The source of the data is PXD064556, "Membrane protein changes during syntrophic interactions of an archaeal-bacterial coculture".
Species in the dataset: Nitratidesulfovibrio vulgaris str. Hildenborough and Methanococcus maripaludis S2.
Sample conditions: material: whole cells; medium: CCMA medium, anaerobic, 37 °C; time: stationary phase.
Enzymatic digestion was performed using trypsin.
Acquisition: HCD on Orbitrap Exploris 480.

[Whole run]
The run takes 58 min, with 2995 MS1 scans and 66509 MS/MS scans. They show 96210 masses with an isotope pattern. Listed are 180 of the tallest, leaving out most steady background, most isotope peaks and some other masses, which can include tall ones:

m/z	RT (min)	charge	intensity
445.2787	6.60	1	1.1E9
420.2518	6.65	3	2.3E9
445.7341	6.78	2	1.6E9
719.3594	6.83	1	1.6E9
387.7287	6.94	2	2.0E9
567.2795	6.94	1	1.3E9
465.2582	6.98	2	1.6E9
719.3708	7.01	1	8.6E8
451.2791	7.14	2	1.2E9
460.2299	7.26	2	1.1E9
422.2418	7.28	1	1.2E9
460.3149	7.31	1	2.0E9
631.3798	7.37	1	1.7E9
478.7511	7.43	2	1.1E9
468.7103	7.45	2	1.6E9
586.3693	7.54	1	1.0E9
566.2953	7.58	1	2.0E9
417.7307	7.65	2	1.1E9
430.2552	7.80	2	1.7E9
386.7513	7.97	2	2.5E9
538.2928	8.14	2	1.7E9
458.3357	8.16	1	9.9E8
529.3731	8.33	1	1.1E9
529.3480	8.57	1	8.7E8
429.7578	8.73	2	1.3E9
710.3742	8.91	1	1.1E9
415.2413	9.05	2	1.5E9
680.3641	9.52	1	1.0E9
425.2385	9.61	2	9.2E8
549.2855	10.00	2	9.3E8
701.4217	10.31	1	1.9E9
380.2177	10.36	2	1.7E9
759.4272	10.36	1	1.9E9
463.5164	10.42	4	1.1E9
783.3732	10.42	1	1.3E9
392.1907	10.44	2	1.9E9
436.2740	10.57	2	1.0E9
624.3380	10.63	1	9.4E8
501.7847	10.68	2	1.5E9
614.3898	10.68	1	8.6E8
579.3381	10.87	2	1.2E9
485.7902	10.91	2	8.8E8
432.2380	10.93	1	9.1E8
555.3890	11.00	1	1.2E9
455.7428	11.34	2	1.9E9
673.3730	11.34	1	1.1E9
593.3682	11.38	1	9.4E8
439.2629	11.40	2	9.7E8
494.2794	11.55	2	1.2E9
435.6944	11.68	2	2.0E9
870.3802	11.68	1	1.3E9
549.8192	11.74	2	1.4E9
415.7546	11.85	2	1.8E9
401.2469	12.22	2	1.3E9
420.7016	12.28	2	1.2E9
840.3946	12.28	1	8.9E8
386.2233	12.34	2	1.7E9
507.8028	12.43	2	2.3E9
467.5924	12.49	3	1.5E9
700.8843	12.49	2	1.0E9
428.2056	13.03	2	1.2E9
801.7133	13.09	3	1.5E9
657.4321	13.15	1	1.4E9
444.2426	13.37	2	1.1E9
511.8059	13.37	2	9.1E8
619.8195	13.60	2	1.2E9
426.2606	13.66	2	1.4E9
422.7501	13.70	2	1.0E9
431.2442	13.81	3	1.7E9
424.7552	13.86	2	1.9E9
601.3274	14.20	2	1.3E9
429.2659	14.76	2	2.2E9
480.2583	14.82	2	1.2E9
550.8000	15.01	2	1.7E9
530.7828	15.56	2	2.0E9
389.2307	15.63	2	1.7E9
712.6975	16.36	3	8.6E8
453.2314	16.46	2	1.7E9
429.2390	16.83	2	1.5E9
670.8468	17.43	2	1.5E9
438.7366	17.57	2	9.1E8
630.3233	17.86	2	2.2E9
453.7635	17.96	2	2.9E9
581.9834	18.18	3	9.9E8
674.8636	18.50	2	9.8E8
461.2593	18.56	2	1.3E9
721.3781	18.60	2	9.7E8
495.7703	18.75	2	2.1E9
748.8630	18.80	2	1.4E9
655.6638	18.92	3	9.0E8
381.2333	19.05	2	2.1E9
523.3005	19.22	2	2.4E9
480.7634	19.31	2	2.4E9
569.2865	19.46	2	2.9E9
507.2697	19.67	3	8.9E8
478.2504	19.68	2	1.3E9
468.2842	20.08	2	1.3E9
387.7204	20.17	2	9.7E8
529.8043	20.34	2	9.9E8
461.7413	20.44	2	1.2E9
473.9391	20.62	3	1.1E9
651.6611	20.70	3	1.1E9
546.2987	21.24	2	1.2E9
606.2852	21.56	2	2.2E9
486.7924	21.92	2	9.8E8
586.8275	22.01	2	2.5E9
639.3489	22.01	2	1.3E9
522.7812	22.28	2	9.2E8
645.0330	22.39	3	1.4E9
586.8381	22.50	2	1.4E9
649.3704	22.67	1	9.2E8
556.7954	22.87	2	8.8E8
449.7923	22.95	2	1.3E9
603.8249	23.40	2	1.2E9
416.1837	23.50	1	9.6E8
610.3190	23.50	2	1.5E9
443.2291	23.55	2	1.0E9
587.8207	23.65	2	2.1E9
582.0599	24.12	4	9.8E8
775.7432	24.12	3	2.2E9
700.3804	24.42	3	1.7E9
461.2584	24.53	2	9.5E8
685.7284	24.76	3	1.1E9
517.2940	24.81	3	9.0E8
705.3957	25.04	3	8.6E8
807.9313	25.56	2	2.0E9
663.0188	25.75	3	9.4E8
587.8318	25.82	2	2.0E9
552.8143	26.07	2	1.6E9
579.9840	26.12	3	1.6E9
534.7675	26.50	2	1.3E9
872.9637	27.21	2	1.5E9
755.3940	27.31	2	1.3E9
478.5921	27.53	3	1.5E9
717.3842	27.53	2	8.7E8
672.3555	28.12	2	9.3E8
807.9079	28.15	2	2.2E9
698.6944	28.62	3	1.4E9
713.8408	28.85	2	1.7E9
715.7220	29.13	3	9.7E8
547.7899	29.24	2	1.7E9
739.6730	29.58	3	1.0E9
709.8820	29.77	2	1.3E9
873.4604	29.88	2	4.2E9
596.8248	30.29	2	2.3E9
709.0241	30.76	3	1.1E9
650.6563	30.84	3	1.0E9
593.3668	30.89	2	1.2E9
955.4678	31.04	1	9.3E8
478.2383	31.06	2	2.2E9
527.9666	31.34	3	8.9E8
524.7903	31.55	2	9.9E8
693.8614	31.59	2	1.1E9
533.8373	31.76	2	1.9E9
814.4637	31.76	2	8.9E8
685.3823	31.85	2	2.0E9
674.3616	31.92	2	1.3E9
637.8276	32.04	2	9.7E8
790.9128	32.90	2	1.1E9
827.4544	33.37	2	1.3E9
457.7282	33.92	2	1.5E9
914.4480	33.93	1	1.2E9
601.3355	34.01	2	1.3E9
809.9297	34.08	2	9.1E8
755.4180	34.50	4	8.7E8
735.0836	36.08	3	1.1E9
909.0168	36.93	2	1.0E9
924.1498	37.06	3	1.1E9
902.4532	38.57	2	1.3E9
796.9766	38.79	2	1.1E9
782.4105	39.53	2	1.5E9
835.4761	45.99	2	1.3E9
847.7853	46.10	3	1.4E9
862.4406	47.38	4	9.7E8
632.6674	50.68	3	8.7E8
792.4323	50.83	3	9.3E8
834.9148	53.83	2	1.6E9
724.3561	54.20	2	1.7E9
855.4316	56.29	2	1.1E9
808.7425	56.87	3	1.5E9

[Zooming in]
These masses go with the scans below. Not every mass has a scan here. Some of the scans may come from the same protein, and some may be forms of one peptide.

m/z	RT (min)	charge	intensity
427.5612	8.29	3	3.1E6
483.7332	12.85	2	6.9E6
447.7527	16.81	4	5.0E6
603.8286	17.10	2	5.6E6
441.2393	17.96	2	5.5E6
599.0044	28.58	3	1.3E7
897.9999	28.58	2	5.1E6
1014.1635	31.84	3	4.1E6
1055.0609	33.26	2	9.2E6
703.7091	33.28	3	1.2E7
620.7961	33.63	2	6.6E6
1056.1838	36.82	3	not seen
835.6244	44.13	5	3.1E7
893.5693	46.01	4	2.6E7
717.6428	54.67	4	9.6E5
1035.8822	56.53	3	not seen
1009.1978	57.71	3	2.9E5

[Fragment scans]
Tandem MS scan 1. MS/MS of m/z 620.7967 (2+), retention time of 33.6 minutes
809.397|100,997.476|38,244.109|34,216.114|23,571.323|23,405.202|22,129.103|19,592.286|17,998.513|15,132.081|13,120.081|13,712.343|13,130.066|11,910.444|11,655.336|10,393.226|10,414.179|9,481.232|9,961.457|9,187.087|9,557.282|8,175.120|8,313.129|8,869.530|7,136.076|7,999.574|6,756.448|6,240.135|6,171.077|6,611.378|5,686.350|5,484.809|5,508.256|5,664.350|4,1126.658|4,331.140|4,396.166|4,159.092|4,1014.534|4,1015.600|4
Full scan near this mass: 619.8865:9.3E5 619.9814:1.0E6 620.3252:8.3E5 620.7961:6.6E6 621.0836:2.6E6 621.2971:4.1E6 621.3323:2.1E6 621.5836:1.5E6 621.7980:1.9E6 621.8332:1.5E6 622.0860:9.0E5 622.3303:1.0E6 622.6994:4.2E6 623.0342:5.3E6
Best match: GWSTPGFDAFR
Assignment confidence: high
Source protein: PD-(D/E)XK endonuclease-like domain-containing protein (DVU_2063, Q72AD4, Nitratidesulfovibrio vulgaris)
Explained peaks:
mz,ion
120.081,F immonium
159.092,W immonium
175.120,y1
216.114,a2
244.109,b2
313.129,b3-H2O
331.140,b3
393.226,y3
405.202,y7 2+
414.179,b4-H2O
508.256,y4
592.286,y10 2+
712.343,y6
809.397,y7
910.444,y8
997.476,y9

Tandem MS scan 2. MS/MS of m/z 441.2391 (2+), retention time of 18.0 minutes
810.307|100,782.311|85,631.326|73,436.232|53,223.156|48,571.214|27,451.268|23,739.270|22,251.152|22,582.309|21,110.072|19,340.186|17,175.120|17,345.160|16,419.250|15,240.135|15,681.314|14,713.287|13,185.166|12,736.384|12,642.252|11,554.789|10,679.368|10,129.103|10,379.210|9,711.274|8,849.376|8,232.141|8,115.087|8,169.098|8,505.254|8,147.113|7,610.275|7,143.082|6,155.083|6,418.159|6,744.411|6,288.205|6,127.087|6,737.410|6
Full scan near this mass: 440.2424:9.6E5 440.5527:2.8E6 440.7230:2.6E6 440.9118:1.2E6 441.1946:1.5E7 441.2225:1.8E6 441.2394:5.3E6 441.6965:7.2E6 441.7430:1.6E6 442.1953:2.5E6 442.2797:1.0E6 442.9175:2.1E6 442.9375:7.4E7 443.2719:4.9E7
Best match: HIPDLMR
Assignment confidence: fairly high
Source protein: PD-(D/E)XK endonuclease-like domain-containing protein (DVU_2063, Q72AD4, Nitratidesulfovibrio vulgaris)
Explained peaks:
mz,ion
110.072,H immonium
175.120,y1
223.156,a2
251.152,b2
419.250,y3
631.326,y5
744.411,y6
Further peaks fit a co-eluting peptide: GSGPMYLR (2+, m/z 440.72): y2 288.205, y3 451.268, y4 582.309, y5 679.368, y6 736.384

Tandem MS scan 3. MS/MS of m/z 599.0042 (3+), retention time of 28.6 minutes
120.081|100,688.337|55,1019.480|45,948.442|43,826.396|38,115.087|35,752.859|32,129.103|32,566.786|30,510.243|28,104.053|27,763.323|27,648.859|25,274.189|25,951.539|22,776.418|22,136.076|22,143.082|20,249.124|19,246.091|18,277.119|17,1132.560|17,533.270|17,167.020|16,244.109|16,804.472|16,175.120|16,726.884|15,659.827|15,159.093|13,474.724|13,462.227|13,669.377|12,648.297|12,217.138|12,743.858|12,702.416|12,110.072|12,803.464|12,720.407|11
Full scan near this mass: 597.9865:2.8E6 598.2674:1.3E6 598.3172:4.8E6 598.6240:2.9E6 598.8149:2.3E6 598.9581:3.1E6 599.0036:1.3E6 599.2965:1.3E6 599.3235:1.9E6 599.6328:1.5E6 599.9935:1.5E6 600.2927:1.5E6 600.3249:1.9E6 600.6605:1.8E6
Best match: LGSVAAPTAGLHFTPSLR
Assignment confidence: low
Source protein: S-adenosylmethionine:tRNA ribosyltransferase-isomerase (queA, Q725S3, Nitratidesulfovibrio vulgaris), if the peptide is right
Explained peaks:
mz,ion
110.072,H immonium
120.081,F immonium
175.120,y1
648.859,y12 2+
720.407,y6
Further peaks fit a co-eluting peptide: AAFEGWLAGKDDAEASR (3+, m/z 598.62): b2 143.082, y4 462.227, y5 533.270, y6 648.297, y7 763.323, y9 948.442, y10 1019.480, y11 1132.560

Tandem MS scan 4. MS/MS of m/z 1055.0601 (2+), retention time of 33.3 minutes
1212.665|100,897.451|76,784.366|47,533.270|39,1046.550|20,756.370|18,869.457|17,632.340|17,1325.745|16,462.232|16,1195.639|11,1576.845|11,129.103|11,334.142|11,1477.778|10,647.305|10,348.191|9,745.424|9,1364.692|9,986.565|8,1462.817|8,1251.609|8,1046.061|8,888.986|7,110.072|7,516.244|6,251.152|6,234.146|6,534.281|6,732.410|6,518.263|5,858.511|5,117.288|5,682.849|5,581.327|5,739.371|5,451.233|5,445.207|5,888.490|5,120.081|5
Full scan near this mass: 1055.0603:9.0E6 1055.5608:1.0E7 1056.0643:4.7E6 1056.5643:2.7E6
Best match: FADLAEHLPEGALLVANNSK
Assignment confidence: high
Source protein: S-adenosylmethionine:tRNA ribosyltransferase-isomerase (queA, Q725S3, Nitratidesulfovibrio vulgaris)
Explained peaks:
mz,ion
110.072,H immonium
120.081,F immonium
129.103,y1-H2O
234.146,y2
251.152,internal HL
334.142,b3
348.191,y3
445.207,y4-NH3
451.233,internal LAEH
462.232,y4
516.244,y5-NH3
518.263,b5
533.270,y5
632.340,y6
647.305,b6
682.849,b13 2+
745.424,y7
756.370,a7
784.366,b7
858.511,y8
869.457,a8
888.490,y17 2+
888.986,y17 2+ M+1
897.451,b8
986.565,y10
1046.061,parent-H2O 2+
1046.550,parent-NH3 2+
1195.639,y12-NH3
1212.665,y12
1251.609,b12
1325.745,y13
1364.692,b13
1462.817,y14
1477.778,b14
1576.845,b15

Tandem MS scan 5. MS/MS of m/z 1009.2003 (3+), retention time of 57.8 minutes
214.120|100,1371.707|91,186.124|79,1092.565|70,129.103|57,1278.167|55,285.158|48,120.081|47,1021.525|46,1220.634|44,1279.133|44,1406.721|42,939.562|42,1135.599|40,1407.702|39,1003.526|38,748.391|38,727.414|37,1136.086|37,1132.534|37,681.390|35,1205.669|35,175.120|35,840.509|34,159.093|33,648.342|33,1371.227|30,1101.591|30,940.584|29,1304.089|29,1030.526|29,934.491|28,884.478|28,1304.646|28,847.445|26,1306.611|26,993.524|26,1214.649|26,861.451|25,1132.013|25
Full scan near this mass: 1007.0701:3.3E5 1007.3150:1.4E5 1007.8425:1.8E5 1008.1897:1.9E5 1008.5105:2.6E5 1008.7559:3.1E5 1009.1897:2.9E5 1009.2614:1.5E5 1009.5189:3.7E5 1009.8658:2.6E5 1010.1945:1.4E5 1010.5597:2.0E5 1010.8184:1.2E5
Best match: no confident match

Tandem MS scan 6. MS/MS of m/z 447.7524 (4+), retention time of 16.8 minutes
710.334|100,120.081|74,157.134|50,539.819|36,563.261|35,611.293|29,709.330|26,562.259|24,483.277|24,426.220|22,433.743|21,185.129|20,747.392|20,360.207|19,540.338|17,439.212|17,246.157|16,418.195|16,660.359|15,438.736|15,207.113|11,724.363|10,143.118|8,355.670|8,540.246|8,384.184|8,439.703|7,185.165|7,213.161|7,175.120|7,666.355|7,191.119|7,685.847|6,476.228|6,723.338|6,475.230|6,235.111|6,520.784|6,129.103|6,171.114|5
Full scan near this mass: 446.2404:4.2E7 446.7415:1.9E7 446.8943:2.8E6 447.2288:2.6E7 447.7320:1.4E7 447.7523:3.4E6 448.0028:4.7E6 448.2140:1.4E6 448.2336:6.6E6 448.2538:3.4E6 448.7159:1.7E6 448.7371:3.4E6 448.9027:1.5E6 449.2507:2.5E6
Best match: NRPGDAVLVFPHGRPR
Assignment confidence: fairly high
Source protein: PD-(D/E)XK endonuclease-like domain-containing protein (DVU_2063, Q72AD4, Nitratidesulfovibrio vulgaris)
Explained peaks:
mz,ion
120.081,F immonium
175.120,y1
360.207,y6 2+
433.743,y7 2+
439.212,internal FPHG
483.277,y8 2+
539.819,y9 2+
611.293,b6

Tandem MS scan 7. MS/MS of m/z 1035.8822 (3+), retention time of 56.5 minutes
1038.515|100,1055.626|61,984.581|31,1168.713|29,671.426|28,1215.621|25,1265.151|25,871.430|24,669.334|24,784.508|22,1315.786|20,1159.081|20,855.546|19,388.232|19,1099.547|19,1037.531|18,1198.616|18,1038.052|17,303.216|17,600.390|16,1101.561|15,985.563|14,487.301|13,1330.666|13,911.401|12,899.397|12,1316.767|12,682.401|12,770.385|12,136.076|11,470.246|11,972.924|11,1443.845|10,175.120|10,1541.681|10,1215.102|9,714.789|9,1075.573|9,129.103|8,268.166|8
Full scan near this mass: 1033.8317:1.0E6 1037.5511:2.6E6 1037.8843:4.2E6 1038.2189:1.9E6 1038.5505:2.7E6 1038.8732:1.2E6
Best match: not identified

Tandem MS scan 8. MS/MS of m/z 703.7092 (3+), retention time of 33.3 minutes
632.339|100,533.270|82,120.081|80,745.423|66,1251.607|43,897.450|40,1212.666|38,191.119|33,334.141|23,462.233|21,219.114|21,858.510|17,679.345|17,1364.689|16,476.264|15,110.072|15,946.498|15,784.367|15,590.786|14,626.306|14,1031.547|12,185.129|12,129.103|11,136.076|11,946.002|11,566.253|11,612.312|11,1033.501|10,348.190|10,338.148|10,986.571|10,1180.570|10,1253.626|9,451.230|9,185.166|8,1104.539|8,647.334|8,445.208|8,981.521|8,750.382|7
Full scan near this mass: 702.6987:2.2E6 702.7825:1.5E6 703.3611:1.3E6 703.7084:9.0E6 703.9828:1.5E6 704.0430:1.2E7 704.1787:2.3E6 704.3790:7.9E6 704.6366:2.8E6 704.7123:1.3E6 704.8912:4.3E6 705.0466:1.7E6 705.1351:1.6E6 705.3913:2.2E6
The same neutral mass as scan 4, at another charge and at about the same time. Recurring here: that scan's y3, y4, y5, y6, y7, y8, y10 and y12.
Best match: FADLAEHLPEGALLVANNSK
Assignment confidence: high
Source protein: S-adenosylmethionine:tRNA ribosyltransferase-isomerase (queA, Q725S3, Nitratidesulfovibrio vulgaris)
Explained peaks:
mz,ion
110.072,H immonium
120.081,F immonium
129.103,y1-H2O
185.129,internal LA
191.119,a2
219.114,b2
334.141,b3
338.148,internal AEH
348.190,y3
445.208,y4-NH3
451.230,internal LAEH
462.233,y4
533.270,y5
590.786,b11 2+
626.306,b12 2+
632.339,y6
745.423,y7
784.367,b7
858.510,y8
897.450,b8
946.002,y18 2+
946.498,y18 2+ M+1
981.521,y19 2+
986.571,y10
1180.570,b11
1212.666,y12
1251.607,b12
1364.689,b13

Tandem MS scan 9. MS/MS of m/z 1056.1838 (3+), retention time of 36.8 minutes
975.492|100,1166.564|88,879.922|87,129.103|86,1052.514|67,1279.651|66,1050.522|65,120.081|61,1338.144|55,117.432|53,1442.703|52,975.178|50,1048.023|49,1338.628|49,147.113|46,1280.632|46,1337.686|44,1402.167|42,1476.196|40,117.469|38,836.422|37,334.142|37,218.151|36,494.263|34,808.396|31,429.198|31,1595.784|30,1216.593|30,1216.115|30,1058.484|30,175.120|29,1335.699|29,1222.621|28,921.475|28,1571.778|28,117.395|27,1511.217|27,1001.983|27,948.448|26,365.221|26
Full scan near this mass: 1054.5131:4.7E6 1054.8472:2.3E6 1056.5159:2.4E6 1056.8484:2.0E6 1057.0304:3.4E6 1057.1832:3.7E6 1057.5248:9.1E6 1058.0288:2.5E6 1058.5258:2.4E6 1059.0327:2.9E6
Best match: none found

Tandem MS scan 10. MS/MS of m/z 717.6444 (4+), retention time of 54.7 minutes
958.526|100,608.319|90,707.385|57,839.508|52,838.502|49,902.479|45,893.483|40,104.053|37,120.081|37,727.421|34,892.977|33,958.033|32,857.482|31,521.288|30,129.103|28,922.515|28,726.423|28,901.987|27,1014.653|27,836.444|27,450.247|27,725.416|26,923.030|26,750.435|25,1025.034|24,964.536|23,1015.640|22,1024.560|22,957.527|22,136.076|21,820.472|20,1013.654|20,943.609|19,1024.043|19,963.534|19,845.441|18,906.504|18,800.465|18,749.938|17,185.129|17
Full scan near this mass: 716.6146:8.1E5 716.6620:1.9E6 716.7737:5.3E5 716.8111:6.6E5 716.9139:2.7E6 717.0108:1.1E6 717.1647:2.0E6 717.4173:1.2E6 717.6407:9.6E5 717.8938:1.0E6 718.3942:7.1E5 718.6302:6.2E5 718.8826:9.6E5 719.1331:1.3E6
Best match: VVDHLITNFHLPESSLLMLVSAFAGR at M+1
Assignment confidence: fairly high
Source protein: S-adenosylmethionine:tRNA ribosyltransferase-isomerase (queA, Q725S3, Nitratidesulfovibrio vulgaris)
Explained peaks:
mz,ion
104.053,M immonium
120.081,F immonium
450.247,y4
521.288,y5
608.319,y6
707.385,y7
820.472,y8
836.444,b15-H2O 2+
845.441,b15 2+
892.977,b16-H2O 2+
893.483,b16-NH3 2+
901.987,b16 2+
958.526,b17 2+
1024.043,b18 2+

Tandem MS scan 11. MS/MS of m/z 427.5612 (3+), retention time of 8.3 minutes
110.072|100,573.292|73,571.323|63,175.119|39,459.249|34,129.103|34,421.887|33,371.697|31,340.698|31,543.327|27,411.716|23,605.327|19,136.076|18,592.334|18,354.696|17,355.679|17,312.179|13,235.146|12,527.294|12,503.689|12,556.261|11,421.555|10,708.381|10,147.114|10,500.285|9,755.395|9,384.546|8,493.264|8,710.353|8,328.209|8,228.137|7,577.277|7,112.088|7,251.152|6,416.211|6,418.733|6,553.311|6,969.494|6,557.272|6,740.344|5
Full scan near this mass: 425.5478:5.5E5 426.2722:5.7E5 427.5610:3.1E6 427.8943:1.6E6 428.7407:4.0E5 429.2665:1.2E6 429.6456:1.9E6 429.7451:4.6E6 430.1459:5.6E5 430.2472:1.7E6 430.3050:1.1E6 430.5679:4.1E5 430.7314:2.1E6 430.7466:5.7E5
Best match: ERITAHNFHR
Assignment confidence: high
Source protein: PD-(D/E)XK endonuclease-like domain-containing protein (DVU_2063, Q72AD4, Nitratidesulfovibrio vulgaris)
Explained peaks:
mz,ion
110.072,H immonium
112.088,R-NH3 immonium
175.119,y1
312.179,y2
354.696,b6 2+
355.679,y5 2+
384.546,y9 3+
411.716,b7 2+
421.555,parent-H2O 3+
421.887,parent-NH3 3+
459.249,y3
500.285,b4
543.327,a5
553.311,b5-H2O
556.261,y4-NH3
571.323,b5
573.292,y4
708.381,b6
710.353,y5
969.494,b8

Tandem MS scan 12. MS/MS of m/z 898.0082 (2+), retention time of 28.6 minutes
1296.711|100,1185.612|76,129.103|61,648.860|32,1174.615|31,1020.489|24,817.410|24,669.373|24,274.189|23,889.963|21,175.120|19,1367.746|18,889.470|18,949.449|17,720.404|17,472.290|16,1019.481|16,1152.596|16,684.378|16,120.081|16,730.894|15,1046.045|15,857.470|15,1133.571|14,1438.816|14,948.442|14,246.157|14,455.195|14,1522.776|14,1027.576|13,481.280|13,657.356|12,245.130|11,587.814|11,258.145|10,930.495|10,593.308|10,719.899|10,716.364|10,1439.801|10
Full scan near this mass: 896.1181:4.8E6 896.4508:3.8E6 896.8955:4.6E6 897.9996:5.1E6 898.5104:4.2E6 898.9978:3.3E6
Best match: LGSVAAPTAGLHFTPSLR
Assignment confidence: fairly high
Source protein: S-adenosylmethionine:tRNA ribosyltransferase-isomerase (queA, Q725S3, Nitratidesulfovibrio vulgaris)
Explained peaks:
mz,ion
120.081,F immonium
175.120,y1
258.145,b3
472.290,y4
481.280,b6-H2O
648.860,y12 2+
684.378,y13 2+
719.899,y14 2+
720.404,y6
857.470,y7
1027.576,y9
1296.711,y12
1367.746,y13

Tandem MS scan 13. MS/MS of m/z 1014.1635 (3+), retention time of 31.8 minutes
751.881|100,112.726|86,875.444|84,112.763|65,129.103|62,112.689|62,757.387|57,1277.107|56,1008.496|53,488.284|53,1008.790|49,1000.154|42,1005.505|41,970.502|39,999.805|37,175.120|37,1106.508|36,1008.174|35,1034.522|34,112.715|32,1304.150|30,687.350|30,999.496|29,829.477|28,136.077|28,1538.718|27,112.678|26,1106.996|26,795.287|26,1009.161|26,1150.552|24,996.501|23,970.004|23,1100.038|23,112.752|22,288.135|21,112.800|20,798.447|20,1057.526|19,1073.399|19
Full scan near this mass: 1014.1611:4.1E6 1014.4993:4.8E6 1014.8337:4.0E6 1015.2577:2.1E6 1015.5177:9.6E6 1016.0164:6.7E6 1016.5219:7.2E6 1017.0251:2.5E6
Best match: TWEPAADRPLTGQDEGSREDLLDELAR
Assignment confidence: fairly high
Source protein: PD-(D/E)XK endonuclease-like domain-containing protein (DVU_2063, Q72AD4, Nitratidesulfovibrio vulgaris)
Explained peaks:
mz,ion
175.120,y1
288.135,b2
488.284,y4
687.350,y12 2+
751.881,y13 2+
829.477,y7
875.444,y24 3+
1008.174,parent-H2O 3+
1008.496,parent-NH3 3+
1057.526,y19 2+
1106.508,b20 2+
1277.107,b23 2+
1304.150,y24-NH3 2+
1538.718,b14

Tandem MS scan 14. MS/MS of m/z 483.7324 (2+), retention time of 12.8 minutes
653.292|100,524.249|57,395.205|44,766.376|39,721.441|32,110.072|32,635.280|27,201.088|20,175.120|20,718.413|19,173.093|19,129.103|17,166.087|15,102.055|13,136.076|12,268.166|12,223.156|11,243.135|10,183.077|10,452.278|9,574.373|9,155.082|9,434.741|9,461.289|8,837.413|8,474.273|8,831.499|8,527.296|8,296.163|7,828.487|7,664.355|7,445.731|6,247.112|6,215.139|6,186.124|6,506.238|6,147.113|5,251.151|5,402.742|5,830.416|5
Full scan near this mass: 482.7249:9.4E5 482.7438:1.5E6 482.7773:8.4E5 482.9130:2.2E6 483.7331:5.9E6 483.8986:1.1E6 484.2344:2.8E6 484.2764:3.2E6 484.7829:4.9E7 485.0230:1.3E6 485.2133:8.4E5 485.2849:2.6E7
Best match: EAIEEGYR
Assignment confidence: high
Source protein: S-adenosylmethionine:tRNA ribosyltransferase-isomerase (queA, Q725S3, Nitratidesulfovibrio vulgaris)
Explained peaks:
mz,ion
102.055,a1
136.076,Y immonium
173.093,a2
175.120,y1
183.077,b2-H2O
201.088,b2
215.139,internal IE-CO
243.135,internal IE
296.163,b3-H2O
395.205,y3
506.238,y4-H2O
524.249,y4
635.280,y5-H2O
653.292,y5
766.376,y6
837.413,y7

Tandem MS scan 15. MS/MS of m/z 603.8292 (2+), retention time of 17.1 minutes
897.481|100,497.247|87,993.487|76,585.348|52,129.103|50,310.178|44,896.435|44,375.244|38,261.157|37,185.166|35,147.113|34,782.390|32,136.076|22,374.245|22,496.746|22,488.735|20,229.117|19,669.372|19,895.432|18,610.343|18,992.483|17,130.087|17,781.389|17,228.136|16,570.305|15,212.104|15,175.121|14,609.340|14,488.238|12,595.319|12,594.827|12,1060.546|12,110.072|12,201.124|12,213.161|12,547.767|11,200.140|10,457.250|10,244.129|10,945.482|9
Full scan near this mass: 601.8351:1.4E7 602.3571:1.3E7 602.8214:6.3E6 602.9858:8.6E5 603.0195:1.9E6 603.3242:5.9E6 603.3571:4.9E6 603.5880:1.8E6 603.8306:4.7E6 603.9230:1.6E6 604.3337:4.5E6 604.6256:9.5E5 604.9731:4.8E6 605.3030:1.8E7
Best match: RGEGAVVLDYK
Assignment confidence: fairly high
Source protein: PD-(D/E)XK endonuclease-like domain-containing protein (DVU_2063, Q72AD4, Nitratidesulfovibrio vulgaris)
Explained peaks:
mz,ion
129.103,y1-H2O
130.087,y1-NH3
136.076,Y immonium
147.113,y1
228.136,internal GAV
310.178,y2
570.305,b6
594.827,parent-H2O 2+
595.319,parent-NH3 2+
669.372,b7
897.481,b9
1060.546,b10

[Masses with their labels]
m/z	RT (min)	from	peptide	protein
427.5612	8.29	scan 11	ERITAHNFHR	PD-(D/E)XK endonuclease-like domain-containing protein (Q72AD4)
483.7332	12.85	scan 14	EAIEEGYR	queA
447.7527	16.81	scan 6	NRPGDAVLVFPHGRPR	PD-(D/E)XK endonuclease-like domain-containing protein (Q72AD4)
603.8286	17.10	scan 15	RGEGAVVLDYK	PD-(D/E)XK endonuclease-like domain-containing protein (Q72AD4)
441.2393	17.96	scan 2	HIPDLMR	PD-(D/E)XK endonuclease-like domain-containing protein (Q72AD4)
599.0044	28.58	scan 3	LGSVAAPTAGLHFTPSLR (uncertain)	queA, if the peptide is right
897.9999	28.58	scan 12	LGSVAAPTAGLHFTPSLR	queA
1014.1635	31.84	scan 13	TWEPAADRPLTGQDEGSREDLLDELAR	PD-(D/E)XK endonuclease-like domain-containing protein (Q72AD4)
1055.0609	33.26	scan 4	FADLAEHLPEGALLVANNSK	queA
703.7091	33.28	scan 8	FADLAEHLPEGALLVANNSK	queA
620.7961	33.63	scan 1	GWSTPGFDAFR	PD-(D/E)XK endonuclease-like domain-containing protein (Q72AD4)
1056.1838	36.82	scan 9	unknown	-
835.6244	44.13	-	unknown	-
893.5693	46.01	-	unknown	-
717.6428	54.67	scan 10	VVDHLITNFHLPESSLLMLVSAFAGR at M+1	queA
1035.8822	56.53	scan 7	unknown	-
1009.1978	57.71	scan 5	unknown	-

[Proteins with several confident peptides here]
- Scans 1, 2, 6, 11, 13 and 15: 6 peptides of PD-(D/E)XK endonuclease-like domain-containing protein (DVU_2063, Q72AD4, Nitratidesulfovibrio vulgaris). These scans cover residues 38-53, 189-199, 590-599, 832-842, 865-891 and 947-953 of its 984 residues.
- Scans 4, 8, 10, 12 and 14: 4 peptides of S-adenosylmethionine:tRNA ribosyltransferase-isomerase (queA, Q725S3, Nitratidesulfovibrio vulgaris). These scans cover residues 52-71, 202-219, 319-344 and 353-360 of its 371 residues. Scan 3 may belong here too.